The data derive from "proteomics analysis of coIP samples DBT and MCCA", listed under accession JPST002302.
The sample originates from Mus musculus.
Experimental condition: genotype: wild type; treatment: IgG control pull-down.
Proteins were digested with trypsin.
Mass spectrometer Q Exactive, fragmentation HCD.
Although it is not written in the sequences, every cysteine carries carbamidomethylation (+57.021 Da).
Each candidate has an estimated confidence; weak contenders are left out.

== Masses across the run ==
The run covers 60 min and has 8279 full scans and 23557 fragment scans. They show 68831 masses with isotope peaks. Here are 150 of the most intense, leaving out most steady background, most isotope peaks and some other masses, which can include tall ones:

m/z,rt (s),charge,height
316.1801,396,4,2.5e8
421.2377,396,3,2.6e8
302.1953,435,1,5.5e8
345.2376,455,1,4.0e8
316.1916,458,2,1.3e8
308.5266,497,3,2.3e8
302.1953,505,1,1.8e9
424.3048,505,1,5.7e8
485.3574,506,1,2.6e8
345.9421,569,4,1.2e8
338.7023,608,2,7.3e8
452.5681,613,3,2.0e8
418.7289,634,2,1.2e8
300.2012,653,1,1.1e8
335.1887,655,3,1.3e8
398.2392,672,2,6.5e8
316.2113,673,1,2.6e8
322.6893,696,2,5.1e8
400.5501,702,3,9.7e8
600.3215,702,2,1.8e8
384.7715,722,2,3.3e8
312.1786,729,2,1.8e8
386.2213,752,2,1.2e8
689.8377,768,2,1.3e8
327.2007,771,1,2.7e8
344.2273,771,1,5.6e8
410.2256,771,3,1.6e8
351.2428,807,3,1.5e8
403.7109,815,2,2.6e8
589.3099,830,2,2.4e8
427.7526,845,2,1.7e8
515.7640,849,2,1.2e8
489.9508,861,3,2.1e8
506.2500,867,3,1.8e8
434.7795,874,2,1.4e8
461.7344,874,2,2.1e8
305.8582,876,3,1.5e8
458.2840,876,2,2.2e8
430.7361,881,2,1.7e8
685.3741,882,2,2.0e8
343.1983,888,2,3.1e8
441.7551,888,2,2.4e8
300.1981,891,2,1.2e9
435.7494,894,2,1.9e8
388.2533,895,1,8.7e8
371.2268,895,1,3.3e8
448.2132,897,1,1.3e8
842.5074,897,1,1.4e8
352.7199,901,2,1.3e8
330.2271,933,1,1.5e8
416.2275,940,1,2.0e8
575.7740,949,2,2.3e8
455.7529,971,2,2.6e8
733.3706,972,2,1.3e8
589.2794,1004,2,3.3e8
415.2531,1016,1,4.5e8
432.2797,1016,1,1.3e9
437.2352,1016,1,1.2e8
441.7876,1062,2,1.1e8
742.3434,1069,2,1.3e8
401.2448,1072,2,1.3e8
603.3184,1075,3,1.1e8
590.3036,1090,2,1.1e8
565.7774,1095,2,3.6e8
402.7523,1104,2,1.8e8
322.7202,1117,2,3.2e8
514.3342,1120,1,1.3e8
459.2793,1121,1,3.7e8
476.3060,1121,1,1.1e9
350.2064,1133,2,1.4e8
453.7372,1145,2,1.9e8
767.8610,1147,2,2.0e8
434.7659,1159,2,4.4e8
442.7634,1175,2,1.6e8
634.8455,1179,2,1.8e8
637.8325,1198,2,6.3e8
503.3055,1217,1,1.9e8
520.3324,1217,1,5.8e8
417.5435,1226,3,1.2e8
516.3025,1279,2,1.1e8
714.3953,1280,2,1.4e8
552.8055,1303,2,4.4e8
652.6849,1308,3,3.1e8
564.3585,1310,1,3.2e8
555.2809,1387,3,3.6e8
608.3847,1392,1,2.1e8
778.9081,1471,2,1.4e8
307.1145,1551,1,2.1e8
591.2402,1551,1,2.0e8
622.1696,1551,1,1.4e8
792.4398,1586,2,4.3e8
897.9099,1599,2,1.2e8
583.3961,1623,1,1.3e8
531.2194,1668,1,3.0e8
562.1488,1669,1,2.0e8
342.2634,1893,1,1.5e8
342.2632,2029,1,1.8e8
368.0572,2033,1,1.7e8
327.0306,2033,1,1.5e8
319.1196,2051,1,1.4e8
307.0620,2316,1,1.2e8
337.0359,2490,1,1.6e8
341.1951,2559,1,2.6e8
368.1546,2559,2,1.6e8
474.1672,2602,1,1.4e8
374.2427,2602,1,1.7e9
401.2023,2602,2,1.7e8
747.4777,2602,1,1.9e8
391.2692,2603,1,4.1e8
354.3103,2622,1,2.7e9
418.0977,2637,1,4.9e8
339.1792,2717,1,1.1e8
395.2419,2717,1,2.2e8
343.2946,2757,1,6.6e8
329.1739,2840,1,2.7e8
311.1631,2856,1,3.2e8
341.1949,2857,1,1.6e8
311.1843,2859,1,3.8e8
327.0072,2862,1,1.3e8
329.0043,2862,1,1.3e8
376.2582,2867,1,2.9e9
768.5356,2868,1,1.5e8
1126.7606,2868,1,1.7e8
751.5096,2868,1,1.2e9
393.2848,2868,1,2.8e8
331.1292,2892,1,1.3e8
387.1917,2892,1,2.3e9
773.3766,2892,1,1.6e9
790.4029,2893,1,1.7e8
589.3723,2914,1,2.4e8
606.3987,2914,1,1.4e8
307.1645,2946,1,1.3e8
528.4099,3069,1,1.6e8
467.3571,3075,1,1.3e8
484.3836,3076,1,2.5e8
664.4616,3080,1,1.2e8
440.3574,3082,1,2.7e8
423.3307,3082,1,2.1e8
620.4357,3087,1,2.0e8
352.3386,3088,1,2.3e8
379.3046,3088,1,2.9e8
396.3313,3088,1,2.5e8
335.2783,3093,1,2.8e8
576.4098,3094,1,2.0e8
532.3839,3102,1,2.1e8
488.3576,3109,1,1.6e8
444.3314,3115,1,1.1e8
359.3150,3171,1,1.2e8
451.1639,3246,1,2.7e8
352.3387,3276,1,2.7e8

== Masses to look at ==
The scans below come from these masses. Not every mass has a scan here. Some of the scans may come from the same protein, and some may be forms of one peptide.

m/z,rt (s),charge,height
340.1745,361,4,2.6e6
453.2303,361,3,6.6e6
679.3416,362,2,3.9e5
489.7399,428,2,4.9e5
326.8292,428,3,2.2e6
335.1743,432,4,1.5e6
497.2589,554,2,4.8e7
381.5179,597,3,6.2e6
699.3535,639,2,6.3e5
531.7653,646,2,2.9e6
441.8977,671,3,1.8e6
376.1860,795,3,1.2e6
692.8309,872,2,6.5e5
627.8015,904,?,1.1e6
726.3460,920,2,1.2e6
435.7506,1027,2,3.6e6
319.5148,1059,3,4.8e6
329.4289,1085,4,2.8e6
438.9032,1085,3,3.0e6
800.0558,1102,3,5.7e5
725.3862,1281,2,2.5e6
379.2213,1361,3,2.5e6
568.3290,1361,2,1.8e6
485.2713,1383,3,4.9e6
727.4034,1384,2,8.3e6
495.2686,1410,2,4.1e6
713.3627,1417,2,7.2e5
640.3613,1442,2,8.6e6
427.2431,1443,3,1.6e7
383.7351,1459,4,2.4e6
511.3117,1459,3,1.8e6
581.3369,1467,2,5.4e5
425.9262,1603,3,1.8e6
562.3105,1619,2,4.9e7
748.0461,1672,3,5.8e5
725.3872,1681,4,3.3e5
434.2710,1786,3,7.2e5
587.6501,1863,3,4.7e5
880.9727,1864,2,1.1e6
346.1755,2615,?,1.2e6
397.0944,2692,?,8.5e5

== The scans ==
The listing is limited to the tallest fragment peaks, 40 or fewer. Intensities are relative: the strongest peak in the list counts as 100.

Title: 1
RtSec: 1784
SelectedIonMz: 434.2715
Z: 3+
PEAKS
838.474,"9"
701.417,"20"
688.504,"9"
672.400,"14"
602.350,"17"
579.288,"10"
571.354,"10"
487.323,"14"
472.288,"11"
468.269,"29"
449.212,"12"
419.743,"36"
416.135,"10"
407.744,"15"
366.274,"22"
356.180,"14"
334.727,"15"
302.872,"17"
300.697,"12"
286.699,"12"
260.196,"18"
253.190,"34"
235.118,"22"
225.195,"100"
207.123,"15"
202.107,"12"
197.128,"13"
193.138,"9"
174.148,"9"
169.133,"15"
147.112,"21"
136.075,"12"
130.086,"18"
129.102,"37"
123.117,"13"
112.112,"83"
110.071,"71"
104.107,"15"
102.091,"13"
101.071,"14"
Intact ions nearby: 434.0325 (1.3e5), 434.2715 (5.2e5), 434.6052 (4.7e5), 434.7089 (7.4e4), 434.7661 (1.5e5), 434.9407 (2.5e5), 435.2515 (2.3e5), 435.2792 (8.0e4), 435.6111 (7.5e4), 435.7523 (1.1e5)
Assignments: 147.11 -> y(1) +K | 260.20 -> y(2) +L | 487.32 -> y(4) +VQ | 602.35 -> y(5) +D | 701.42 -> y(6) +V | 838.47 -> y(7) +H | 419.74 -> y(7)^2+ | 468.27 -> y(8)^2+ +P | 253.19 -> b(2) +[Delta:H(2)C(2)]-LI | 366.27 -> b(3) +L | 300.70 -> b(5)^2+ +PH | 407.74 -> b(7)^2+ +VD | 129.10 -> y(1)-H2O | 130.09 -> y(1)-NH3 | 112.11 -> a(1) | 225.20 -> a(2) | 207.12 -> int. PH-CO | 235.12 -> int. PH | 449.21 -> int. PHVD | 101.07 -> imm. Q | 110.07 -> imm. H
Peptide candidates:
* [Delta:H(2)C(2)]-LILPHVDVQLK, high

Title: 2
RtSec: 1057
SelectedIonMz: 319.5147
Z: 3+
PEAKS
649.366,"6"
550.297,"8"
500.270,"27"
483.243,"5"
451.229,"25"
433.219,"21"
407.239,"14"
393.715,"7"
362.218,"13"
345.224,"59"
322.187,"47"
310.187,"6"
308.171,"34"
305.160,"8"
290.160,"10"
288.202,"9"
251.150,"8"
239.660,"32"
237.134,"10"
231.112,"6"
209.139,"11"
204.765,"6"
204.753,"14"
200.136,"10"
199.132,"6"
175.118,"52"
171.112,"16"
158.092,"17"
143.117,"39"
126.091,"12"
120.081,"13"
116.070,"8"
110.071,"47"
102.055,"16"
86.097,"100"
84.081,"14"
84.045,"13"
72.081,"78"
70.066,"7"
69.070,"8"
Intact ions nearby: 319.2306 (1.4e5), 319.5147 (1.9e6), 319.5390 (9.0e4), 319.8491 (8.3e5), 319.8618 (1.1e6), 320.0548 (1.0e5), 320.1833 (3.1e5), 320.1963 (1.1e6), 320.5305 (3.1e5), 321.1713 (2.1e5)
Assignments: 175.12 -> y(1) +R | 322.19 -> y(2) +F | 451.23 -> y(3) +E | 550.30 -> y(4) +V | 649.37 -> y(5) +V | 393.72 -> y(6)^2+ +H | 171.11 -> b(2) +GL | 308.17 -> b(3) +H | 407.24 -> b(4) +V | 158.09 -> y(1)-NH3 | 305.16 -> y(2)-NH3 | 433.22 -> y(3)-H2O | 290.16 -> b(3)-H2O | 143.12 -> a(2) | 209.14 -> int. HV-CO | 237.13 -> int. HV | 251.15 -> int. LH | 72.08 -> imm. V | 84.05 -> imm. E-H2O | 86.10 -> imm. L/I | 102.06 -> imm. E | 110.07 -> imm. H | 120.08 -> imm. F
Peptide candidates:
* GLHVVEFR, very high

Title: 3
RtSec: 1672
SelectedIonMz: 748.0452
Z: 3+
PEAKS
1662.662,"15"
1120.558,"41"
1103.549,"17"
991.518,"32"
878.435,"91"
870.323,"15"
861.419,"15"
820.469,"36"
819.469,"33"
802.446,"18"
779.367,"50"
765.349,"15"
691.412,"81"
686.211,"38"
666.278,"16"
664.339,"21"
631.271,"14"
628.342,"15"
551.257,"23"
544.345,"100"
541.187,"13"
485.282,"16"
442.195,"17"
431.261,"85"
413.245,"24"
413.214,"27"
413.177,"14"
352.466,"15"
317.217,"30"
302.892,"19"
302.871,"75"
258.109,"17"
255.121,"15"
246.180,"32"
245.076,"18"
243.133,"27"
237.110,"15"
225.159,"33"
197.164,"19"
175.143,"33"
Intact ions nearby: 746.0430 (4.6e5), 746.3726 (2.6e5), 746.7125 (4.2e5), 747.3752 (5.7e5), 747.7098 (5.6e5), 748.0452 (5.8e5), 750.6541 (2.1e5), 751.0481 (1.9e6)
Assignments: 666.28 -> y(5) | 765.35 -> y(6) +V | 878.44 -> y(7) +L | 991.52 -> y(8) +I
Peptide candidates:
* TTPDGRLLHEMILVCD[Dehydrated]AYR, very low

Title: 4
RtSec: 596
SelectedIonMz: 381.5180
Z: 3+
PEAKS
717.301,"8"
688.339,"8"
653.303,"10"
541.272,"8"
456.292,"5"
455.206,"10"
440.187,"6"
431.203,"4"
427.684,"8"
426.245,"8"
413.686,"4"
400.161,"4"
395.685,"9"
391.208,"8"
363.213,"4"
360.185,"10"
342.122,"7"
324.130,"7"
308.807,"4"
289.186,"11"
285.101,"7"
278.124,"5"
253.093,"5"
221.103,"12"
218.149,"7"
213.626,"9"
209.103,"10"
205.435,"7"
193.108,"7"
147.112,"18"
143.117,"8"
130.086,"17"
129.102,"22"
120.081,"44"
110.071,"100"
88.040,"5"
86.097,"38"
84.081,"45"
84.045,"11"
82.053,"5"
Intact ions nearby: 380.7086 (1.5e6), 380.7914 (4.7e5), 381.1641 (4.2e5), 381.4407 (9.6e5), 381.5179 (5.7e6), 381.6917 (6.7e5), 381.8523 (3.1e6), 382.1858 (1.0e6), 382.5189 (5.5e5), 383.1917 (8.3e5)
Assignments: 147.11 -> y(1) +K | 218.15 -> y(2) +A | 289.19 -> y(3) +A | 426.25 -> y(4) +H | 213.63 -> y(4)^2+ | 541.27 -> y(5) +D | 688.34 -> y(6) +F | 285.10 -> b(2) +HM[Oxidation] | 342.12 -> b(3) +G | 455.21 -> b(4) +L | 717.30 -> b(6) +FD | 427.68 -> b(7)^2+ +H | 129.10 -> y(1)-H2O | 130.09 -> y(1)-NH3 | 221.10 -> b(2)-CH4SO | 278.12 -> b(3)-CH4SO | 391.21 -> b(4)-CH4SO | 653.30 -> b(6)-CH4SO | 360.19 -> parent-CH4SO^3+ | 209.10 -> int. HA | 253.09 -> int. DH | 324.13 -> int. DHA | 400.16 -> int. FDH | 84.08 -> imm. K-NH3 | 86.10 -> imm. L/I | 88.04 -> imm. D | 110.07 -> imm. H | 120.08 -> imm. F
Peptide candidates:
* HM[Oxidation]GLFDHAAK, very high

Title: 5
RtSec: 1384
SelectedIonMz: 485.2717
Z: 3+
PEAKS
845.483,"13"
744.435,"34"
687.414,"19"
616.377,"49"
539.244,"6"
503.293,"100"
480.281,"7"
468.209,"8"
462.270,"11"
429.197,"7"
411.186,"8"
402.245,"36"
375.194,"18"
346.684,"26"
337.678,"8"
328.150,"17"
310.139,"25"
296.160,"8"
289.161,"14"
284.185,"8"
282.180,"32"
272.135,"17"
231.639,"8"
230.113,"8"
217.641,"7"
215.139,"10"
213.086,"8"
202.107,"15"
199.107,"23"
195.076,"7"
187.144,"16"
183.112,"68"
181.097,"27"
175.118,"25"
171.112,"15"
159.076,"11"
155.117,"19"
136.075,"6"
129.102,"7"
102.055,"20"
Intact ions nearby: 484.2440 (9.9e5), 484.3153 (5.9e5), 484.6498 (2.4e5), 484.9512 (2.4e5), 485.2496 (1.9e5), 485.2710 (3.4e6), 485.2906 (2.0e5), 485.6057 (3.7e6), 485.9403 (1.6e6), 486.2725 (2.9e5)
Assignments: 175.12 -> y(1) +R | 289.16 -> y(2) +N | 402.25 -> y(3) +L | 503.29 -> y(4) +T | 616.38 -> y(5) +L | 687.41 -> y(6) +A | 744.44 -> y(7) +G | 845.48 -> y(8) +T | 183.11 -> b(2) +[Delta:H(2)C(2)]-VG | 282.18 -> b(3) +V | 480.28 -> b(5) +PT | 272.14 -> y(2)-NH3 | 462.27 -> b(5)-H2O | 155.12 -> a(2) | 159.08 -> int. TG | 171.11 -> int. PT-CO | 181.10 -> int. PT-H2O | 187.14 -> int. LT-CO | 199.11 -> int. PT | 215.14 -> int. LT | 230.11 -> int. TGA | 310.14 -> int. PTE-H2O | 328.15 -> int. PTE | 429.20 -> int. PTET | 102.06 -> imm. E
Peptide candidates:
* [Delta:H(2)C(2)]-VGVPTETGALTLNR, high

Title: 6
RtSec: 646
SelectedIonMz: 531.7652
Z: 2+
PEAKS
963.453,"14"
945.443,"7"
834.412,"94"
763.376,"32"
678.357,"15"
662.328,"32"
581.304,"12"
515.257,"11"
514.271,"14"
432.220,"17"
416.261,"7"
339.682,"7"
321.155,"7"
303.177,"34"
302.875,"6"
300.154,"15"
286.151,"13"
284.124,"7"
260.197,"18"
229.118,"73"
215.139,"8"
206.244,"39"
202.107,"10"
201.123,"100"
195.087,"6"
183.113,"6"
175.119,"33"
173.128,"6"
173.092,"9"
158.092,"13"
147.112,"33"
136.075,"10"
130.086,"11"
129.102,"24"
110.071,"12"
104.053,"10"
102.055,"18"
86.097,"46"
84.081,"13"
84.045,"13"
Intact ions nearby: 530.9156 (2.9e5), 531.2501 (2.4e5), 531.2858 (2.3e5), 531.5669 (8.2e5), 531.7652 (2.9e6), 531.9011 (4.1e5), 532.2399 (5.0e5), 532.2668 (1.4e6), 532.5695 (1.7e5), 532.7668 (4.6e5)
Assignments: 175.12 -> y(1) +R | 303.18 -> y(2) +Q | 432.22 -> y(3) +E | 662.33 -> y(5) +MV | 763.38 -> y(6) +T | 834.41 -> y(7) +A | 963.45 -> y(8) +E | 229.12 -> b(2) +VE | 300.15 -> b(3) +A | 158.09 -> y(1)-NH3 | 286.15 -> y(2)-NH3 | 945.44 -> y(8)-H2O | 201.12 -> a(2) | 173.09 -> int. AT | 84.05 -> imm. E-H2O | 102.06 -> imm. E | 104.05 -> imm. M
Peptide candidates:
* VEATMVEQR, very high

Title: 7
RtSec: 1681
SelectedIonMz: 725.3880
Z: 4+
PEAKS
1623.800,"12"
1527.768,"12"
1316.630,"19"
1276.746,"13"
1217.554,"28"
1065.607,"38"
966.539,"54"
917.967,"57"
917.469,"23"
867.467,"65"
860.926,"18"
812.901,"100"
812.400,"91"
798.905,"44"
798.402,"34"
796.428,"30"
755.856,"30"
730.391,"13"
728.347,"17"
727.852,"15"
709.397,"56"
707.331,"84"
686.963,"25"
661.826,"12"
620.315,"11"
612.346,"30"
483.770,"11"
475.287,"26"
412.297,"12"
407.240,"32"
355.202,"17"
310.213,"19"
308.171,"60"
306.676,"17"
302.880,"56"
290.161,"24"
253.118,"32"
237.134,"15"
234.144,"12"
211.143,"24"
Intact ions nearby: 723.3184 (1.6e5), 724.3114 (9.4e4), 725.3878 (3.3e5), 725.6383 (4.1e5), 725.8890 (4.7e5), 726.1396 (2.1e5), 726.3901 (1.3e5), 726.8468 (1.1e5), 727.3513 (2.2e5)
Assignments: 234.14 -> y(2) +SK | 475.29 -> y(5) +GAL | 612.35 -> y(6) +H | 306.68 -> y(6)^2+ | 709.40 -> y(7) +P | 355.20 -> y(7)^2+ | 237.13 -> y(7)^3+ | 796.43 -> y(8) +S | 867.47 -> y(9) +A | 966.54 -> y(10) +V | 483.77 -> y(10)^2+ | 1065.61 -> y(11) +V | 308.17 -> b(3) +GLH | 407.24 -> b(4) +V | 707.33 -> b(12)^2+ | 755.86 -> b(13)^2+ +P | 1623.80 -> b(14) +L | 812.40 -> b(14)^2+ | 860.93 -> b(15)^2+ +P | 917.47 -> b(16)^2+ +I | 290.16 -> b(3)-H2O | 211.14 -> int. PL | 310.21 -> int. PIV | 812.90 -> b(14)^2+ isotope
Peptide candidates:
* GLHVVEFREECGPLPIVVASPHGALSK, very high

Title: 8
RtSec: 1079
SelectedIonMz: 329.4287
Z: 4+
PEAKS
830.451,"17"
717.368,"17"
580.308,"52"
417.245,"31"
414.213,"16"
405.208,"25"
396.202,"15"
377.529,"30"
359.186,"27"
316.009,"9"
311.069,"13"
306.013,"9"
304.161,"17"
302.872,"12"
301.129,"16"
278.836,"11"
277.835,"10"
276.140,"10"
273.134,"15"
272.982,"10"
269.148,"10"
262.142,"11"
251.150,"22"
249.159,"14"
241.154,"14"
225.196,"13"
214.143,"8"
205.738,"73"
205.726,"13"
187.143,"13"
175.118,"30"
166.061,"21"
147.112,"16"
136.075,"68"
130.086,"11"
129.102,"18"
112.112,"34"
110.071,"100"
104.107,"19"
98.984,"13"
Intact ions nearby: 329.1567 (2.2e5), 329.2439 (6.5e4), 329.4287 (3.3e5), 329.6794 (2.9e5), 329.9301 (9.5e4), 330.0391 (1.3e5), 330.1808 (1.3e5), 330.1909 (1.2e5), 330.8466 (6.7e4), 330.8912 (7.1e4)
Assignments: 175.12 -> y(1) +R | 304.16 -> y(2) +E | 417.25 -> y(3) +I | 580.31 -> y(4) +Y | 717.37 -> y(5) +H | 359.19 -> y(5)^2+ | 830.45 -> y(6) +L | 377.53 -> y(8)^3+ +HY | 251.15 -> int. IH | 273.13 -> int. HY-CO | 301.13 -> int. HY | 414.21 -> int. IHY | 110.07 -> imm. H | 136.08 -> imm. Y
Peptide candidates:
* AIHYLHYIER, very high

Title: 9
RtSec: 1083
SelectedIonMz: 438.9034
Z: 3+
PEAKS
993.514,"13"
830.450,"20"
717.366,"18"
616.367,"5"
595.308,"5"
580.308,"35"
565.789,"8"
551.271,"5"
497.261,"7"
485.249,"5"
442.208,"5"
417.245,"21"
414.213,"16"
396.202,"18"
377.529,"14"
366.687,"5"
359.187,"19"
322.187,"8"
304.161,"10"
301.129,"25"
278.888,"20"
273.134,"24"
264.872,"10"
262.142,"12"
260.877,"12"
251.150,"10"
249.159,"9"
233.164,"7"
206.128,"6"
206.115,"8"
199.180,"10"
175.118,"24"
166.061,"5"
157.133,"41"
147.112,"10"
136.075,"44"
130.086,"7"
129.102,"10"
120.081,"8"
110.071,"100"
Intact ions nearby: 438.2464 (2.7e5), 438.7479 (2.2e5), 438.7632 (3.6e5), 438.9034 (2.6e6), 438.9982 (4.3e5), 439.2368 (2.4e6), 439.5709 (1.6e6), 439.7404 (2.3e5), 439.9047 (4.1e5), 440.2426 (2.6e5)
Same neutral mass as scan 8, in a different charge state and at about the same time. Recurring here: scan 8's y(1), y(2), y(3), y(4), y(5), y(5)^2+, y(6) and y(8)^3+.
Assignments: 175.12 -> y(1) +R | 304.16 -> y(2) +E | 417.25 -> y(3) +I | 580.31 -> y(4) +Y | 717.37 -> y(5) +H | 359.19 -> y(5)^2+ | 830.45 -> y(6) +L | 993.51 -> y(7) +Y | 497.26 -> y(7)^2+ | 565.79 -> y(8)^2+ +H | 377.53 -> y(8)^3+ | 322.19 -> b(3) +AIH | 485.25 -> b(4) +Y | 157.13 -> a(2) | 251.15 -> int. IH | 273.13 -> int. HY-CO | 301.13 -> int. HY | 414.21 -> int. IHY | 551.27 -> int. HYLH | 110.07 -> imm. H | 136.08 -> imm. Y
Peptide candidates:
* AIHYLHYIER, very high

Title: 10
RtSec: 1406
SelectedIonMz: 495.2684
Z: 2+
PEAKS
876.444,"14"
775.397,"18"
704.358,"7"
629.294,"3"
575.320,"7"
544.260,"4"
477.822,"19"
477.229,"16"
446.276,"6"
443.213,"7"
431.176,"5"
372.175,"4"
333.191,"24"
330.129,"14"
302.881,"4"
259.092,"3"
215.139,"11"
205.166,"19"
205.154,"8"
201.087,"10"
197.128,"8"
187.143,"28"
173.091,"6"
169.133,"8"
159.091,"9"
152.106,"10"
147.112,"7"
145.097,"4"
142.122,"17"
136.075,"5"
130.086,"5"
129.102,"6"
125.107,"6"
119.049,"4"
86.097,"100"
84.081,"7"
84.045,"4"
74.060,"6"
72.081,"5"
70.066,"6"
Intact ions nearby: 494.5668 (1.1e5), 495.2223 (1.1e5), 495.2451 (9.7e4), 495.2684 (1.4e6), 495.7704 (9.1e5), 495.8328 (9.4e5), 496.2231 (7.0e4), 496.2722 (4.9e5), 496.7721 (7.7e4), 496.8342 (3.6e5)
Assignments: 147.11 -> y(1) +K | 333.19 -> y(2) +W | 446.28 -> y(3) +L | 575.32 -> y(4) +E | 704.36 -> y(5) +E | 775.40 -> y(6) +A | 876.44 -> y(7) +T | 215.14 -> b(2) +LT | 544.26 -> b(5) +AEE | 129.10 -> y(1)-H2O | 130.09 -> y(1)-NH3 | 197.13 -> b(2)-H2O | 187.14 -> a(2) | 145.10 -> int. TA-CO | 173.09 -> int. TA | 201.09 -> int. AE | 259.09 -> int. EE | 330.13 -> int. AEE | 372.18 -> int. EEL | 431.18 -> int. TAEE | 443.21 -> int. AEEL | 74.06 -> imm. T | 84.05 -> imm. E-H2O | 84.08 -> imm. K-NH3 | 86.10 -> imm. L/I | 159.09 -> imm. W
Peptide candidates:
* LTAEELWK, very high

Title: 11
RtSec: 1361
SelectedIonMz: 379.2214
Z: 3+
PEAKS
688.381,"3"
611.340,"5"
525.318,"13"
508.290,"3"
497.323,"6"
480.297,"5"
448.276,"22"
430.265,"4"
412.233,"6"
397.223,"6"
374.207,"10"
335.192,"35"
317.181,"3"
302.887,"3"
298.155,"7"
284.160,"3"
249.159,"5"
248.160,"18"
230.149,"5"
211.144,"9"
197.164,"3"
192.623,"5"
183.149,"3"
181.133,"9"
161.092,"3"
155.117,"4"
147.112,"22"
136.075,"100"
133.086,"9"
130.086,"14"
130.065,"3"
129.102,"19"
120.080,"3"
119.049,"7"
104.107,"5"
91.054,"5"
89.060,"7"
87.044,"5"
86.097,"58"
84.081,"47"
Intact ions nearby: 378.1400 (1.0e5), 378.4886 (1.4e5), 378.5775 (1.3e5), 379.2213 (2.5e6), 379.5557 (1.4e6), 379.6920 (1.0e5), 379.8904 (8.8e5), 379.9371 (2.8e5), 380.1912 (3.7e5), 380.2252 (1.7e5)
Assignments: 147.11 -> y(1) +K | 248.16 -> y(2) +T | 335.19 -> y(3) +S | 448.28 -> y(4) +L | 611.34 -> y(5) +Y | 412.23 -> b(3) +KWP | 525.32 -> b(4) +L | 688.38 -> b(5) +Y | 129.10 -> y(1)-H2O | 130.09 -> y(1)-NH3 | 230.15 -> y(2)-H2O | 317.18 -> y(3)-H2O | 430.27 -> y(4)-H2O | 298.16 -> b(2)-NH3 | 508.29 -> b(4)-NH3 | 497.32 -> a(4) | 183.15 -> int. PL-CO | 211.14 -> int. PL | 374.21 -> int. PLY | 397.22 -> int. WPL | 84.08 -> imm. K-NH3 | 86.10 -> imm. L/I | 136.08 -> imm. Y
Peptide candidates:
* KWPLYLSTK, very high

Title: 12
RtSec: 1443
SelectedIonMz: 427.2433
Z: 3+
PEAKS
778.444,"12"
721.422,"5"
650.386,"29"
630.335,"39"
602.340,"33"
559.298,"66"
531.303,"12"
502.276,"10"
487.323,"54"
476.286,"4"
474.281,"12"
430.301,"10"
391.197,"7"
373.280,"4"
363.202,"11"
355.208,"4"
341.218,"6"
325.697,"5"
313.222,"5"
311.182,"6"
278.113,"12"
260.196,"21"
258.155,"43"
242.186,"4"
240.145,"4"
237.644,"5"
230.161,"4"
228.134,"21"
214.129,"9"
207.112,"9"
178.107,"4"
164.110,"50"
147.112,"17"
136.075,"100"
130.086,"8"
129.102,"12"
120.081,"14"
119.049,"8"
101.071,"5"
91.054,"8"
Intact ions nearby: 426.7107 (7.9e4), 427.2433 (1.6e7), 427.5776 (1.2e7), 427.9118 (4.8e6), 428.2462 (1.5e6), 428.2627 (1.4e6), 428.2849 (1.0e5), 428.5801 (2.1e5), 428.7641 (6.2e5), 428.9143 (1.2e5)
Assignments: 147.11 -> y(1) +K | 260.20 -> y(2) +L | 373.28 -> y(3) +L | 430.30 -> y(4) +G | 487.32 -> y(5) +G | 650.39 -> y(6) +Y | 325.70 -> y(6)^2+ | 721.42 -> y(7) +A | 778.44 -> y(8) +G | 258.16 -> b(2) +RT | 355.21 -> b(3) +P | 178.11 -> b(3)^2+ | 502.28 -> b(4) +F | 559.30 -> b(5) +G | 630.34 -> b(6) +A | 129.10 -> y(1)-H2O | 130.09 -> y(1)-NH3 | 242.19 -> y(2)-H2O | 240.15 -> b(2)-H2O | 230.16 -> a(2) | 474.28 -> a(4) | 531.30 -> a(5) | 602.34 -> a(6) | 228.13 -> int. GGL | 278.11 -> int. YGG | 341.22 -> int. GGLL | 391.20 -> int. YGGL | 120.08 -> imm. F | 136.08 -> imm. Y
Peptide candidates:
* RTPFGAYGGLLK, very high

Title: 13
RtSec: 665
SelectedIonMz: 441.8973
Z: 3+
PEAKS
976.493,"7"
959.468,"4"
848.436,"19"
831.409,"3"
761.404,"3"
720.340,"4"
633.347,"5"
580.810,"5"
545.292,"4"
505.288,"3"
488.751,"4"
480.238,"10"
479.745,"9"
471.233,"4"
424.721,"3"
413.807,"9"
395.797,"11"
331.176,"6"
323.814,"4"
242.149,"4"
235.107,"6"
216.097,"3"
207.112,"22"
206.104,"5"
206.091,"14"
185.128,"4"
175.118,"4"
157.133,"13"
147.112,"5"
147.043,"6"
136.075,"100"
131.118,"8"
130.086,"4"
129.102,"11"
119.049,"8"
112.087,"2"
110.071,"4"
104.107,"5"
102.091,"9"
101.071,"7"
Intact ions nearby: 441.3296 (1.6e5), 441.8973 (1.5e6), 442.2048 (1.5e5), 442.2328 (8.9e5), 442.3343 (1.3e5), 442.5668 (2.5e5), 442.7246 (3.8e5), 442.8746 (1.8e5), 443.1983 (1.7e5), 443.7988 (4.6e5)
Assignments: 147.11 -> y(1) +K | 505.29 -> y(3) +RW[Oxidation] | 633.35 -> y(4) +Q | 761.40 -> y(5) +Q | 848.44 -> y(6) +S | 424.72 -> y(6)^2+ | 976.49 -> y(7) +Q | 488.75 -> y(7)^2+ | 545.29 -> y(8)^2+ +L | 580.81 -> y(9)^2+ +A | 235.11 -> b(2) +YA | 129.10 -> y(1)-H2O | 130.09 -> y(1)-NH3 | 331.18 -> y(2)-H2O | 831.41 -> y(6)-NH3 | 959.47 -> y(7)-NH3 | 480.24 -> y(7)-NH3^2+ | 207.11 -> a(2) | 157.13 -> int. AL-CO | 185.13 -> int. AL | 216.10 -> int. QS | 242.15 -> int. LQ | 101.07 -> imm. Q | 112.09 -> imm. R-NH3 | 136.08 -> imm. Y
Peptide candidates:
* YALQSQQRW[Oxidation]K, moderate

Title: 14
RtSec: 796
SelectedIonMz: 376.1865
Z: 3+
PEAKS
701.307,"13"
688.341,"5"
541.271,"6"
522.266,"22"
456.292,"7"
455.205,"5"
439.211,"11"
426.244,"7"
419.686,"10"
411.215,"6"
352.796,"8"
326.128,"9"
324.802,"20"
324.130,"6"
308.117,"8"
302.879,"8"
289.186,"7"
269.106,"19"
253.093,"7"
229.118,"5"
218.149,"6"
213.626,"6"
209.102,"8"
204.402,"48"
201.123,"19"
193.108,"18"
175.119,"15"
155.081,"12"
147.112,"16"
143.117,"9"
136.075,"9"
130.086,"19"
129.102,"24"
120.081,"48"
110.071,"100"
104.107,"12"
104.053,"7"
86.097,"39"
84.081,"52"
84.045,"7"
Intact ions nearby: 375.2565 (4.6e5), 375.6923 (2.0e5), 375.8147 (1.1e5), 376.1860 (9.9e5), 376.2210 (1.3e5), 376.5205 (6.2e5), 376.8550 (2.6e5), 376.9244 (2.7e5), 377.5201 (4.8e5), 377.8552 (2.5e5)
Against scan 4, this peptide measures about 15.99 Da lighter. Recurring here: scan 4's y(1), y(2), y(3), y(4), y(4)^2+, y(5) and y(6). Shifted by that mass, divided by the ion's charge: that scan's b(2) to 269.11, b(3) to 326.13, b(4) to 439.21, b(6) to 701.31, b(7)^2+ to 419.69.
Assignments: 147.11 -> y(1) +K | 218.15 -> y(2) +A | 289.19 -> y(3) +A | 426.24 -> y(4) +H | 213.63 -> y(4)^2+ | 541.27 -> y(5) +D | 688.34 -> y(6) +F | 269.11 -> b(2) +HM | 326.13 -> b(3) +G | 439.21 -> b(4) +L | 701.31 -> b(6) +FD | 419.69 -> b(7)^2+ +H | 455.21 -> b(8)^2+ +A | 129.10 -> y(1)-H2O | 130.09 -> y(1)-NH3 | 201.12 -> y(2)-NH3 | 308.12 -> b(3)-H2O | 411.22 -> a(4) | 209.10 -> int. HA | 253.09 -> int. DH | 324.13 -> int. DHA | 84.08 -> imm. K-NH3 | 86.10 -> imm. L/I | 104.05 -> imm. M | 110.07 -> imm. H | 120.08 -> imm. F
Peptide candidates:
* HMGLFDHAAK, very high

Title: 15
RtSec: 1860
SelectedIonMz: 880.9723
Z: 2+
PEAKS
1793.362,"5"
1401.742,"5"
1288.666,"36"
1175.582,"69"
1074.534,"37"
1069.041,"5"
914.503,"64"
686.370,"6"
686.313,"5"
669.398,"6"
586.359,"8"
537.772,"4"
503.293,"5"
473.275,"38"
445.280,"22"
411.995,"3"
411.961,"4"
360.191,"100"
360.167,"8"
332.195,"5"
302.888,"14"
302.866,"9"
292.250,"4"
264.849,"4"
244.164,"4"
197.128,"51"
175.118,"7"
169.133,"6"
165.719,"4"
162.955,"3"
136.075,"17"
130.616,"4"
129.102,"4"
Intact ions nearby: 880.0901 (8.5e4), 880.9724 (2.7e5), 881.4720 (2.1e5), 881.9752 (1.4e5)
Assignments: 175.12 -> y(1) +R | 503.29 -> y(5) | 914.50 -> y(9) | 1074.53 -> y(10) +C | 537.77 -> y(10)^2+ | 1175.58 -> y(11) +T | 1288.67 -> y(12) +L | 1401.74 -> y(13) +I | 197.13 -> b(2) +[Delta:H(2)C(2)]-LG | 360.19 -> b(3) +Y | 473.28 -> b(4) +I | 586.36 -> b(5) +L | 669.40 -> b(6)-H2O | 169.13 -> a(2) | 332.20 -> a(3) | 445.28 -> a(4) | 136.08 -> imm. Y
Peptide candidates:
* [Delta:H(2)C(2)]-LGYILTCPSNLGTGLR, high

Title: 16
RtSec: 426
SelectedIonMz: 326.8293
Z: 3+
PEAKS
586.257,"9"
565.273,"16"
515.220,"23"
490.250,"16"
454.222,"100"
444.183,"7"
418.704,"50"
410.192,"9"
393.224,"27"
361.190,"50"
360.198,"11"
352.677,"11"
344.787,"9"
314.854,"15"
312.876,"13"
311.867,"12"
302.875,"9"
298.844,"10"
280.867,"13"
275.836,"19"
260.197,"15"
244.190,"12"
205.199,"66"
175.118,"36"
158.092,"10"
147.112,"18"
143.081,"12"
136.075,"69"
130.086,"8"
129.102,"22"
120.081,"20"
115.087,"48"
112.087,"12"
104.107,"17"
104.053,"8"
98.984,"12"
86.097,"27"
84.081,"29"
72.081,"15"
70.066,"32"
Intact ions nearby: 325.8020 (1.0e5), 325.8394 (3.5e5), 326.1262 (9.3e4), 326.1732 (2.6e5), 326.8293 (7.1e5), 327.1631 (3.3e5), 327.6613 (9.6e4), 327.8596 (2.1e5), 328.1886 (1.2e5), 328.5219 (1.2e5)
Assignments: 175.12 -> y(1) +R | 393.22 -> y(3) +AF | 565.27 -> y(5) +GD | 361.19 -> y(6)^2+ +R | 418.70 -> y(7)^2+ +D | 454.22 -> y(8)^2+ +A | 143.08 -> b(2) +AA | 586.26 -> b(6) | 158.09 -> y(1)-NH3 | 352.68 -> y(6)-NH3^2+ | 410.19 -> y(7)-NH3^2+ | 115.09 -> a(2) | 444.18 -> int. DRGD | 112.09 -> imm. R-NH3 | 120.08 -> imm. F
Peptide candidates:
* AADRGDAFR, very high

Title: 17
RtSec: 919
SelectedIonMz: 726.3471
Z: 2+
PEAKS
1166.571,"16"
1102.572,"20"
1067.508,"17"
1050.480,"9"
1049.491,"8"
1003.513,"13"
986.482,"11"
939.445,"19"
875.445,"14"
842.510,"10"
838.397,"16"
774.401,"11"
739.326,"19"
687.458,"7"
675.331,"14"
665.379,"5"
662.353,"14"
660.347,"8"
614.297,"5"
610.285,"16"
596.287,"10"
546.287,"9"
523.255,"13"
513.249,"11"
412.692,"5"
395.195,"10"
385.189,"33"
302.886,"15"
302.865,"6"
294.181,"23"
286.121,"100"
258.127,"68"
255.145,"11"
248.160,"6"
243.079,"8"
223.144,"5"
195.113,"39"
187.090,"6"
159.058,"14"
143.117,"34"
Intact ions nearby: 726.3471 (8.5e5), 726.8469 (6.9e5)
Assignments: 248.16 -> y(2) +TK | 395.20 -> y(3) +M[Oxidation] | 523.26 -> y(5) +GA | 610.29 -> y(6) +S | 739.33 -> y(7) +E | 838.40 -> y(8) +V | 939.45 -> y(9) +T | 1067.51 -> y(10) +Q | 1166.57 -> y(11) +V | 286.12 -> b(2) +[Delta:H(2)C(2)]-VC | 385.19 -> b(3) +V | 513.25 -> b(4) +Q | 614.30 -> b(5) +T | 546.29 -> y(6)-CH4SO | 675.33 -> y(7)-CH4SO | 774.40 -> y(8)-CH4SO | 875.45 -> y(9)-CH4SO | 1049.49 -> y(10)-H2O | 1050.48 -> y(10)-NH3 | 1102.57 -> y(11)-CH4SO | 596.29 -> b(5)-H2O | 258.13 -> a(2)
Peptide candidates:
* [Delta:H(2)C(2)]-VCVQTVESGAM[Oxidation]TK, high

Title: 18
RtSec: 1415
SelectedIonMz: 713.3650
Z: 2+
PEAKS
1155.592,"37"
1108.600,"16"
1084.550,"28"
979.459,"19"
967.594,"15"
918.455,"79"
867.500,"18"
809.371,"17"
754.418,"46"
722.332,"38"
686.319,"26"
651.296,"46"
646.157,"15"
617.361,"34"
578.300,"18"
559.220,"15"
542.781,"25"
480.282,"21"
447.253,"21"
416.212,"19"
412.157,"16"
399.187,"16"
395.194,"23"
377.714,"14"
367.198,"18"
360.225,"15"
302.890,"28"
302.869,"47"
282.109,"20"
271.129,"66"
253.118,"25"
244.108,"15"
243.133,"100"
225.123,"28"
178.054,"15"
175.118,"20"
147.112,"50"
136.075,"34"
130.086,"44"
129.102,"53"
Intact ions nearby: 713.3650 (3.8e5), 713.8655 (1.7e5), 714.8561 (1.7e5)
Assignments: 147.11 -> y(1) +K | 360.23 -> y(3) +NV | 447.25 -> y(4) +S | 617.36 -> y(6) +GL | 754.42 -> y(7) +H | 377.71 -> y(7)^2+ | 867.50 -> y(8) +I | 1084.55 -> y(10) +GC | 542.78 -> y(10)^2+ | 1155.59 -> y(11) +A | 578.30 -> y(11)^2+ | 271.13 -> b(2) +[Acetyl]-DL | 399.19 -> b(4) +AG | 559.22 -> b(5) +C | 979.46 -> b(9) | 129.10 -> y(1)-H2O | 130.09 -> y(1)-NH3 | 253.12 -> b(2)-H2O | 243.13 -> a(2)
Peptide candidates:
* [Acetyl]-DLAGCIHGLSNVK, moderate

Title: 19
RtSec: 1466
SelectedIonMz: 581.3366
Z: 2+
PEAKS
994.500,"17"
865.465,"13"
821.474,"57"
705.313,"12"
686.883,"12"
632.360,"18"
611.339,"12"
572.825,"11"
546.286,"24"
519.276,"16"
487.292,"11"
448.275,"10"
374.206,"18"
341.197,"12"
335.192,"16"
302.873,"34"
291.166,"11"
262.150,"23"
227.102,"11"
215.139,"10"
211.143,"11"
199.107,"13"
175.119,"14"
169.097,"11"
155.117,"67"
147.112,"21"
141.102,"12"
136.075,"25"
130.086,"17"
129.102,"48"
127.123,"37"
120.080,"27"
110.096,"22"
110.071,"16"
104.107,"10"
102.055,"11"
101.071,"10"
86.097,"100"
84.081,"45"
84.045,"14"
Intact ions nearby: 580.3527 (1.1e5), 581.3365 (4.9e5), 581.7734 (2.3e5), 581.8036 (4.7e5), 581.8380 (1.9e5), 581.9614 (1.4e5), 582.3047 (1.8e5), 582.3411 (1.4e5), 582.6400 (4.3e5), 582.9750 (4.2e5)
Against scan 11, the neutral mass is about 26.02 Da heavier. Shared peaks include scan 11's y(1), y(3), y(4) and y(5).
Assignments: 147.11 -> y(1) +K | 335.19 -> y(3) +ST | 448.28 -> y(4) +L | 611.34 -> y(5) +Y | 821.47 -> y(7) +PL | 155.12 -> b(1) +[Delta:H(2)C(2)]-K | 341.20 -> b(2) +W | 129.10 -> y(1)-H2O | 130.09 -> y(1)-NH3 | 127.12 -> a(1) | 572.83 -> parent-NH3^2+ | 211.14 -> int. PL | 374.21 -> int. PLY | 487.29 -> int. PLYL | 84.08 -> imm. K-NH3 | 86.10 -> imm. L/I | 136.08 -> imm. Y
Peptide candidates:
* [Delta:H(2)C(2)]-KWPLYLSTK, moderate

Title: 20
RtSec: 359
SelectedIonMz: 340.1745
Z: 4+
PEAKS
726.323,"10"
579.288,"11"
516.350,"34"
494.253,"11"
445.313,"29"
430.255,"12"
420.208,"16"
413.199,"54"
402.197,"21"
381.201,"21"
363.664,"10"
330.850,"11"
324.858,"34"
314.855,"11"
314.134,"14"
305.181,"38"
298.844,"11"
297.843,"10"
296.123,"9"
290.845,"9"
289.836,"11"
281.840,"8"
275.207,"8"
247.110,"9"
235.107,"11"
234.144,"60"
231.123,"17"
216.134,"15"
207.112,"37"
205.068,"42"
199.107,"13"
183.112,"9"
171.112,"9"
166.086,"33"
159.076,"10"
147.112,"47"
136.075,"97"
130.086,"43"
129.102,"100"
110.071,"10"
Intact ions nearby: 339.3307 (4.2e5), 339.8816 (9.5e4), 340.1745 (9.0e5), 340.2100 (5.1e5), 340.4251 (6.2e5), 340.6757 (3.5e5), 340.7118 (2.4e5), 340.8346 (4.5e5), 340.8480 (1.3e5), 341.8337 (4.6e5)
Assignments: 147.11 -> y(1) +K | 234.14 -> y(2) +S | 305.18 -> y(3) +A | 420.21 -> y(4) +D | 247.11 -> b(2) +VM[Oxidation] | 413.20 -> b(7)^2+ | 129.10 -> y(1)-H2O | 130.09 -> y(1)-NH3 | 216.13 -> y(2)-H2O | 402.20 -> y(4)-H2O | 183.11 -> b(2)-CH4SO | 494.25 -> b(4)-H2O | 296.12 -> int. PTD-H2O | 314.13 -> int. PTD | 110.07 -> imm. H
Peptide candidates:
* VM[Oxidation]KHPTDLDASK, very high

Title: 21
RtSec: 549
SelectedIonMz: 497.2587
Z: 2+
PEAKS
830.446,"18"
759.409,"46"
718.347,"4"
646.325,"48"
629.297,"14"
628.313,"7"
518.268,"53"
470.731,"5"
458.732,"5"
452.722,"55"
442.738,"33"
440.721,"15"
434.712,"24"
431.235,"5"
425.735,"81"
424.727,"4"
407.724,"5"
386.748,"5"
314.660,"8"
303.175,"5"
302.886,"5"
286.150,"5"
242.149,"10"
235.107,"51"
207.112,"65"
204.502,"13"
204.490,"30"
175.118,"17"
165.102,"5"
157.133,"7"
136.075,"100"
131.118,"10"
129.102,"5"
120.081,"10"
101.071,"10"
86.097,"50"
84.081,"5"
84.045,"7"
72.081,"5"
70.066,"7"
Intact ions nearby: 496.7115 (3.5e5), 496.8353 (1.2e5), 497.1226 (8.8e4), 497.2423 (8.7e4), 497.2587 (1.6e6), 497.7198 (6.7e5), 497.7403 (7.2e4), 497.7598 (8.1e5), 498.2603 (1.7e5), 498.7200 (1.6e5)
Assignments: 175.12 -> y(1) +R | 303.18 -> y(2) +Q | 431.24 -> y(3) +Q | 518.27 -> y(4) +S | 646.33 -> y(5) +Q | 759.41 -> y(6) +L | 830.45 -> y(7) +A | 235.11 -> b(2) +YA | 286.15 -> y(2)-NH3 | 628.31 -> y(5)-H2O | 629.30 -> y(5)-NH3 | 314.66 -> y(5)-H2O^2+ | 207.11 -> a(2) | 242.15 -> int. LQ | 84.05 -> imm. Q-NH3 | 86.10 -> imm. L/I | 101.07 -> imm. Q | 136.08 -> imm. Y
Peptide candidates:
* YALQSQQR, very high

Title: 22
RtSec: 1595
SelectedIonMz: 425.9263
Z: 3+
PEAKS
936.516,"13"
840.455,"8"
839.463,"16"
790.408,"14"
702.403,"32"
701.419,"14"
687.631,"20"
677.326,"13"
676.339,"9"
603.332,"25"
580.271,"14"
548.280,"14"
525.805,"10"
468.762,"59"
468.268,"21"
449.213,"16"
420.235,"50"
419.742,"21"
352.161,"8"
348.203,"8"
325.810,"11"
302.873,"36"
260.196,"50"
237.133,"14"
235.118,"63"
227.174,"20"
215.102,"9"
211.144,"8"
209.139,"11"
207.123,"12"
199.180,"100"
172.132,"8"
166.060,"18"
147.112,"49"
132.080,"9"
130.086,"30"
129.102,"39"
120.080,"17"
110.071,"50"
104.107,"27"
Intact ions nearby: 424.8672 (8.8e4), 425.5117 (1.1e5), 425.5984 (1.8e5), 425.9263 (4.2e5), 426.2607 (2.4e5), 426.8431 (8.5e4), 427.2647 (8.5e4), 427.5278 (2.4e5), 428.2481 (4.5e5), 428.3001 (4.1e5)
Assignments: 147.11 -> y(1) +K | 260.20 -> y(2) +L | 603.33 -> y(5) +DVQ[Deamidated] | 702.40 -> y(6) +V | 839.46 -> y(7) +H | 420.24 -> y(7)^2+ | 936.52 -> y(8) +P | 468.76 -> y(8)^2+ | 227.17 -> b(2) +LI | 129.10 -> y(1)-H2O | 130.09 -> y(1)-NH3 | 199.18 -> a(2) | 207.12 -> int. PH-CO | 209.14 -> int. HV-CO | 211.14 -> int. LP | 215.10 -> int. VD | 235.12 -> int. PH | 237.13 -> int. HV | 348.20 -> int. LPH | 352.16 -> int. HVD | 449.21 -> int. PHVD | 548.28 -> int. PHVDV | 677.33 -> int. PHVDVQ[Deamidated] | 110.07 -> imm. H
Peptide candidates:
* LILPHVDVQ[Deamidated]LK, high

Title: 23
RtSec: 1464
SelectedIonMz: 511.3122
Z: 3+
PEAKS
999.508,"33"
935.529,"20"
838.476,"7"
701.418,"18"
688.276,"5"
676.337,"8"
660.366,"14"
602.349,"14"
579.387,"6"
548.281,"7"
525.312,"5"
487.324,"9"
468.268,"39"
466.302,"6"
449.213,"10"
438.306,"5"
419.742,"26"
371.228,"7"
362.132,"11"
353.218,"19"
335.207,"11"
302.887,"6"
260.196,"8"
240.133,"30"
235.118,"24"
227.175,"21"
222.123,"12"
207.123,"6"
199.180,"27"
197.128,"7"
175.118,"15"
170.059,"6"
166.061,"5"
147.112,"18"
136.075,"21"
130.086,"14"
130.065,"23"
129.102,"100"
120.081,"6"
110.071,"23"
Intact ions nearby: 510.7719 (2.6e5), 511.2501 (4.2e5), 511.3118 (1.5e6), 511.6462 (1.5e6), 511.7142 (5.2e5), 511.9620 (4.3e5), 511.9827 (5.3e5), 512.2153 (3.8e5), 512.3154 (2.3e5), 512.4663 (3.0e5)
Relative to scan 1, this peptide measures about 231.12 Da heavier. Shared peaks include that scan's y(1), y(2), y(4), y(5), y(6), y(7), y(7)^2+ and y(8)^2+.
Assignments: 147.11 -> y(1) +K | 260.20 -> y(2) +L | 487.32 -> y(4) +VQ | 602.35 -> y(5) +D | 701.42 -> y(6) +V | 838.48 -> y(7) +H | 419.74 -> y(7)^2+ | 935.53 -> y(8) +P | 468.27 -> y(8)^2+ | 371.23 -> b(3) +EKL | 129.10 -> y(1)-H2O | 130.09 -> y(1)-NH3 | 240.13 -> b(2)-H2O | 353.22 -> b(3)-H2O | 466.30 -> b(4)-H2O | 579.39 -> b(5)-H2O | 199.18 -> int. LI-CO | 207.12 -> int. PH-CO | 227.18 -> int. LI | 235.12 -> int. PH | 449.21 -> int. PHVD | 548.28 -> int. PHVDV | 676.34 -> int. PHVDVQ | 110.07 -> imm. H
Peptide candidates:
* EKLILPHVDVQLK, very high

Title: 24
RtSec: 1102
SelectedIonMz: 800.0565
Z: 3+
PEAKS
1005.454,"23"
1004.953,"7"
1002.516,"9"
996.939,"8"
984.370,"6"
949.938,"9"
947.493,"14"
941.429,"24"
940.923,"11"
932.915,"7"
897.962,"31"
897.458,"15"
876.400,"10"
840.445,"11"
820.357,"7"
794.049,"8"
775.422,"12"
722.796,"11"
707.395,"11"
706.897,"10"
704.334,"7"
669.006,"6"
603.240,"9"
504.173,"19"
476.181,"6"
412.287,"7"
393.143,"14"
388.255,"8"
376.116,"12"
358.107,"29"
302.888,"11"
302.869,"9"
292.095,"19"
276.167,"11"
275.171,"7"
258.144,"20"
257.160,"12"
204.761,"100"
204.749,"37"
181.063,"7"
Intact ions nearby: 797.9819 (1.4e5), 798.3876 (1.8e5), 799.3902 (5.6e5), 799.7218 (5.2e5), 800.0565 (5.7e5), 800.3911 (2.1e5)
Assignments: 275.17 -> y(2) +QK | 388.26 -> y(3) +L | 707.40 -> y(12)^2+ | 840.45 -> y(14)^2+ +EH | 897.96 -> y(15)^2+ +D | 947.49 -> y(16)^2+ +V | 941.43 -> b(16)^2+ | 257.16 -> y(2)-H2O | 258.14 -> y(2)-NH3 | 1002.52 -> y(17)-H2O^2+ | 932.92 -> b(16)-NH3^2+ | 794.05 -> parent-H2O^3+
Peptide candidates:
* QTM[Oxidation]QVDEHARPQTTLEQ[Deamidated]LQK, low
* QTM[Oxidation]QVDEHARPQ[Deamidated]TTLEQLQK, very low
The doubt is over which residue is modified.

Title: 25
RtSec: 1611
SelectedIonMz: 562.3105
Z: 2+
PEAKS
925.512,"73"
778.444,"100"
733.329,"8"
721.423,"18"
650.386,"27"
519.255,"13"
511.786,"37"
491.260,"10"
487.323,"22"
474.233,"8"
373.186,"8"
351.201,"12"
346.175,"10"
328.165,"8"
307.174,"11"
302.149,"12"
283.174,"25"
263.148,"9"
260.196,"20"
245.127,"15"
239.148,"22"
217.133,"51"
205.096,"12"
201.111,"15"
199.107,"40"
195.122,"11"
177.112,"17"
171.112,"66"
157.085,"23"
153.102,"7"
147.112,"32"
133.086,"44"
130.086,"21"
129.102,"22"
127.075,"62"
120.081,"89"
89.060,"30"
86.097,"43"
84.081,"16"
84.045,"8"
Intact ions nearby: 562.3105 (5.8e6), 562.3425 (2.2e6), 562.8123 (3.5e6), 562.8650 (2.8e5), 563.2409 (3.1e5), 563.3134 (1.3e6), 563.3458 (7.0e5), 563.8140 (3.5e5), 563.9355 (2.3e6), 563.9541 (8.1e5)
Compared with scan 12, the neutral mass is about 156.10 Da lighter. Shared peaks include that scan's y(1), y(2), y(5), y(6), y(7) and y(8). Moved by the same mass: scan 12's b(3) to 199.11 (b(2) here), b(4) to 346.18 (b(3) here), b(6) to 474.23 (b(5) here).
Assignments: 147.11 -> y(1) +K | 260.20 -> y(2) +L | 487.32 -> y(5) +GGL | 650.39 -> y(6) +Y | 721.42 -> y(7) +A | 778.44 -> y(8) +G | 925.51 -> y(9) +F | 511.79 -> y(10)^2+ +P | 199.11 -> b(2) +TP | 346.18 -> b(3) +F | 474.23 -> b(5) +GA | 129.10 -> y(1)-H2O | 130.09 -> y(1)-NH3 | 328.17 -> b(3)-H2O | 733.33 -> b(8)-H2O | 171.11 -> a(2) | 205.10 -> int. FG | 217.13 -> int. PF-CO | 245.13 -> int. PF | 302.15 -> int. PFG | 373.19 -> int. PFGA | 84.08 -> imm. K-NH3 | 86.10 -> imm. L/I | 120.08 -> imm. F
Peptide candidates:
* TPFGAYGGLLK, very high

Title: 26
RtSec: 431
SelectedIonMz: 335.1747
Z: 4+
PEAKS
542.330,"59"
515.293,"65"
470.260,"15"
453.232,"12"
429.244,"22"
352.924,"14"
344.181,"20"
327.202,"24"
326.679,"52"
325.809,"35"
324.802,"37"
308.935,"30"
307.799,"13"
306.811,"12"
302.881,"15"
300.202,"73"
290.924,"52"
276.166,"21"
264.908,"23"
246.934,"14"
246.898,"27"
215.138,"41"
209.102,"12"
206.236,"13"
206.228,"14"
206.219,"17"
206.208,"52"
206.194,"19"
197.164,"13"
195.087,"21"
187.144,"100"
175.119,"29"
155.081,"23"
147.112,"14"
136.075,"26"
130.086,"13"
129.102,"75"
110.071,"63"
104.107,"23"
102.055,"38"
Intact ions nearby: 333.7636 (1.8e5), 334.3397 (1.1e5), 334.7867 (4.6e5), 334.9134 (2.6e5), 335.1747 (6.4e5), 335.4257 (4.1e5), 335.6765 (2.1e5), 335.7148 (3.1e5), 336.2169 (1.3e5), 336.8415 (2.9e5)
Assignments: 175.12 -> y(1) +R | 276.17 -> y(2) +T | 515.29 -> y(5) +GT[Dehydrated]V | 326.68 -> y(6)^2+ +H | 215.14 -> b(2) +TI | 344.18 -> b(3) +E | 453.23 -> y(9)-H2O^2+ | 187.14 -> a(2) | 102.06 -> imm. E | 110.07 -> imm. H
Peptide candidates:
* TIEAEAAHGT[Dehydrated]VTR, moderate
* TIEAEAAHGTVT[Dehydrated]R, very low
The doubt is over which residue is modified.

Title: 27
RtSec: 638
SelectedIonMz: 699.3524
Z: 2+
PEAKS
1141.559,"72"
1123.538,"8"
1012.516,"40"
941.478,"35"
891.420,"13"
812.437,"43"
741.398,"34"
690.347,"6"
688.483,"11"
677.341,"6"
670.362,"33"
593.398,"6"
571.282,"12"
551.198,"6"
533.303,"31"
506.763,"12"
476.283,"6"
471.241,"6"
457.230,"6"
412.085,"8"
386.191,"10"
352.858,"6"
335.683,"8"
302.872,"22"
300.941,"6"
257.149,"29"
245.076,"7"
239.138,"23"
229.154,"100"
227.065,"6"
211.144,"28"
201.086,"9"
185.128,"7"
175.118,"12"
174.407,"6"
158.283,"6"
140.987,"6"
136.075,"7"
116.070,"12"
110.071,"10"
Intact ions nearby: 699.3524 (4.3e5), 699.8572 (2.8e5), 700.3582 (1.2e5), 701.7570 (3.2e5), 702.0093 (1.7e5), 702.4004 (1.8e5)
Assignments: 175.12 -> y(1) +R | 476.28 -> y(4) +TVT | 533.30 -> y(5) +G | 670.36 -> y(6) +H | 335.68 -> y(6)^2+ | 741.40 -> y(7) +A | 812.44 -> y(8) +A | 941.48 -> y(9) +E | 471.24 -> y(9)^2+ | 1012.52 -> y(10) +A | 506.76 -> y(10)^2+ | 1141.56 -> y(11) +E | 571.28 -> y(11)^2+ | 257.15 -> b(2) +[Acetyl]-TI | 386.19 -> b(3) +E | 457.23 -> b(4) +A | 1123.54 -> y(11)-H2O | 239.14 -> b(2)-H2O | 116.07 -> a(1) | 229.15 -> a(2) | 690.35 -> parent-H2O^2+ | 201.09 -> int. EA | 110.07 -> imm. H
Peptide candidates:
* [Acetyl]-TIEAEAAHGTVTR, moderate

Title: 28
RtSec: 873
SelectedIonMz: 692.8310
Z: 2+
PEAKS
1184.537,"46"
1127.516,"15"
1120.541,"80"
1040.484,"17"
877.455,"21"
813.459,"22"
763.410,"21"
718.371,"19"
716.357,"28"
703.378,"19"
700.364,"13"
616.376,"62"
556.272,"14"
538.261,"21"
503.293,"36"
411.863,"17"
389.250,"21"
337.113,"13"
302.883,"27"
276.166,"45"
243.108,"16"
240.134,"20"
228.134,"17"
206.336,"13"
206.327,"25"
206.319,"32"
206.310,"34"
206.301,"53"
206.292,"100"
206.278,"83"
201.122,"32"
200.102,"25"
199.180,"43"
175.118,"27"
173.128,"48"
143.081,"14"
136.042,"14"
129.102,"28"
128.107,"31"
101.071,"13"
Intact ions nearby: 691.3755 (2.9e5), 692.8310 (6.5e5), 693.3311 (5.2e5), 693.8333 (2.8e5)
Assignments: 175.12 -> y(1) +R | 276.17 -> y(2) +T | 389.25 -> y(3) +L | 503.29 -> y(4) +N | 616.38 -> y(5) +L | 763.41 -> y(6) +M[Oxidation] | 877.46 -> y(7) +N | 1040.48 -> y(8) +M[Dioxidation] | 1127.52 -> y(9) +S | 1184.54 -> y(10) +G | 201.12 -> b(2) +VT | 813.46 -> y(7)-CH4SO | 1120.54 -> y(10)-CH4SO | 240.13 -> b(3)-H2O | 173.13 -> a(2)
Peptide candidates:
* VTGSM[Dioxidation]NM[Oxidation]LNLTR, high

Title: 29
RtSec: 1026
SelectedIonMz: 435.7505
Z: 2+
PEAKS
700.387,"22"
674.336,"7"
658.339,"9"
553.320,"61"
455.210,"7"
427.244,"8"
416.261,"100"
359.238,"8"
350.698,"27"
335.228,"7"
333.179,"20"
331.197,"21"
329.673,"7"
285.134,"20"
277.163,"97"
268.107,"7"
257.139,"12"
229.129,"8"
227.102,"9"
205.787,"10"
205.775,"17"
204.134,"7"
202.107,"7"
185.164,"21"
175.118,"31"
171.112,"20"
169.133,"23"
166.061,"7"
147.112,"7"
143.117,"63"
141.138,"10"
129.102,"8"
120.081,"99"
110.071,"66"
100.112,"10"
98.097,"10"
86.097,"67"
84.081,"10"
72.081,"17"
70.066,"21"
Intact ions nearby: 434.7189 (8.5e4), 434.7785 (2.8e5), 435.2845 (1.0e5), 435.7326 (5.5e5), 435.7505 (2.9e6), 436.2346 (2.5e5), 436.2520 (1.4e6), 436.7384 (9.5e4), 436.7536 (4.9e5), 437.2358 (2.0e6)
Assignments: 175.12 -> y(1) +R | 359.24 -> y(3) +LA | 416.26 -> y(4) +G | 553.32 -> y(5) +H | 277.16 -> y(5)^2+ | 700.39 -> y(6) +F | 350.70 -> y(6)^2+ | 171.11 -> b(2) +GL | 229.13 -> y(2)-NH3 | 143.12 -> a(2) | 257.14 -> int. FH-CO | 285.13 -> int. FH | 86.10 -> imm. L/I | 110.07 -> imm. H | 120.08 -> imm. F
Peptide candidates:
* GLFHGLAR, very high

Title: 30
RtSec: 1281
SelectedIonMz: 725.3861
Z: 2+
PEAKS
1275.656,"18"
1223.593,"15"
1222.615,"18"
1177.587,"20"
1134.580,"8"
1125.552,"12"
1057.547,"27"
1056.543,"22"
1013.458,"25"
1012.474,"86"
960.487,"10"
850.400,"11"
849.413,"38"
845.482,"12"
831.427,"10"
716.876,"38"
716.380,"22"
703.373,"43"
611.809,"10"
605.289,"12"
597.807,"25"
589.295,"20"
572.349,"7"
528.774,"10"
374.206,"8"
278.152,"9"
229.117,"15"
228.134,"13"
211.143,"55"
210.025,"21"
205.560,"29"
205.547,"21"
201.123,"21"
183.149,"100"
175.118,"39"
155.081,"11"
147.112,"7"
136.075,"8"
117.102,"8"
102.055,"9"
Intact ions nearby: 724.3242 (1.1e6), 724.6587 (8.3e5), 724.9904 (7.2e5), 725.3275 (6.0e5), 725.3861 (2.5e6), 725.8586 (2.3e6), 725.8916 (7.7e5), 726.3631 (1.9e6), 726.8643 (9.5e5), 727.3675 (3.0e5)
Assignments: nothing assigned
Peptide candidates: unidentified

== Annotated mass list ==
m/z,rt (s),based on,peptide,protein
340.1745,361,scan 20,VM[Oxidation]KHPTDLDASK,Ckmt2
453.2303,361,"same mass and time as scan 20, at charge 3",VM[Oxidation]KHPTDLDASK,Ckmt2
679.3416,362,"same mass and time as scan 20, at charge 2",VM[Oxidation]KHPTDLDASK,Ckmt2
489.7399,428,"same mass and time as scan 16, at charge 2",AADRGDAFR,Mrps5
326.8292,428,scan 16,AADRGDAFR,Mrps5
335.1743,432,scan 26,TIEAEAAHGT[Dehydrated]VTR (site uncertain),Idh2
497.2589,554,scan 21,YALQSQQR,Acaa2
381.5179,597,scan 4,HM[Oxidation]GLFDHAAK,Idh3a
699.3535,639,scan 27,[Acetyl]-TIEAEAAHGTVTR (uncertain),"Idh2, if the peptide is right"
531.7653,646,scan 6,VEATMVEQR,Mrps5
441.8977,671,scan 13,YALQSQQRW[Oxidation]K (uncertain),"Acaa2, if the peptide is right"
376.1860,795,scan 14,HMGLFDHAAK,Idh3a
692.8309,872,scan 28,VTGSM[Dioxidation]NM[Oxidation]LNLTR,Mrps5
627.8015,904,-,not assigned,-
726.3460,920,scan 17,[Delta:H(2)C(2)]-VCVQTVESGAM[Oxidation]TK,Idh2
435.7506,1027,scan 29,GLFHGLAR,Mrps5
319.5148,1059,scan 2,GLHVVEFR,Mrps5
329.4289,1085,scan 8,AIHYLHYIER,Mrps5
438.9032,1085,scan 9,AIHYLHYIER,Mrps5
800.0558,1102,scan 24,QTM[Oxidation]QVDEHARPQTTLEQ[Deamidated]LQK (only a guess),"Acaa2, if the peptide is right"
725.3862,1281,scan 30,not assigned,-
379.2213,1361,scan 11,KWPLYLSTK,Idh2
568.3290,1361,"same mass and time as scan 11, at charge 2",KWPLYLSTK,Idh2
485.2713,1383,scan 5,[Delta:H(2)C(2)]-VGVPTETGALTLNR,Acaa2
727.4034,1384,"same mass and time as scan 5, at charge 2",[Delta:H(2)C(2)]-VGVPTETGALTLNR,Acaa2
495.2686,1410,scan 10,LTAEELWK,Mrps5
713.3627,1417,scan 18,[Acetyl]-DLAGCIHGLSNVK (uncertain),"Idh2, if the peptide is right"
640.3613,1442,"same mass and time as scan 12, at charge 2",RTPFGAYGGLLK,Acaa2
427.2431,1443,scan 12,RTPFGAYGGLLK,Acaa2
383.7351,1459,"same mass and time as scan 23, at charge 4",EKLILPHVDVQLK,Idh2
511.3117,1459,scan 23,EKLILPHVDVQLK,Idh2
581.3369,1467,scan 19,[Delta:H(2)C(2)]-KWPLYLSTK (uncertain),"Idh2, if the peptide is right"
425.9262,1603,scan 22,LILPHVDVQ[Deamidated]LK,Idh2
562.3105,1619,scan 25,TPFGAYGGLLK,Acaa2
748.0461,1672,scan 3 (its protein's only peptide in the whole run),TTPDGRLLHEMILVCD[Dehydrated]AYR (only a guess),"Copb1, if the peptide is right (rests on one peptide)"
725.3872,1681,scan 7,GLHVVEFREECGPLPIVVASPHGALSK,Mrps5
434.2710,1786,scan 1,[Delta:H(2)C(2)]-LILPHVDVQLK,Idh2
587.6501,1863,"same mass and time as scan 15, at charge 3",[Delta:H(2)C(2)]-LGYILTCPSNLGTGLR,Ckmt2 (or a close relative)
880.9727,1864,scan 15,[Delta:H(2)C(2)]-LGYILTCPSNLGTGLR,Ckmt2 (or a close relative)
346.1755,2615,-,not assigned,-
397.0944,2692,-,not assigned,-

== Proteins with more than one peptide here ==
- Scans 1, 11, 17, 22, 23 and 26: 5 peptides of Isocitrate dehydrogenase [NADP], mitochondrial (Idh2, P54071). These scans cover residues 68-80, 243-251, 341-353 and 401-413 of its 452 residues. Scans 18, 19 and 27 may belong here too.
- Scans 2, 6, 7, 8, 9, 10, 16, 28 and 29: 8 peptides of Small ribosomal subunit protein uS5m (Mrps5, Q99N87). These scans cover residues 95-102, 170-178, 263-271, 277-286, 338-357 and 369-395 of its 432 residues.
- Scans 5, 12, 21 and 25: 4 peptides of 3-ketoacyl-CoA thiolase, mitochondrial (Acaa2, Q8BWT1). These scans cover residues 14-25, 77-90 and 182-189 of its 397 residues. Scans 13 and 24 may belong here too.
- Scans 15 and 20: 2 peptides of Creatine kinase S-type, mitochondrial (Ckmt2, Q6P8J7). These scans cover residues 138-149 and 311-326 of its 419 residues. 1 of the peptides could also come from a close relative.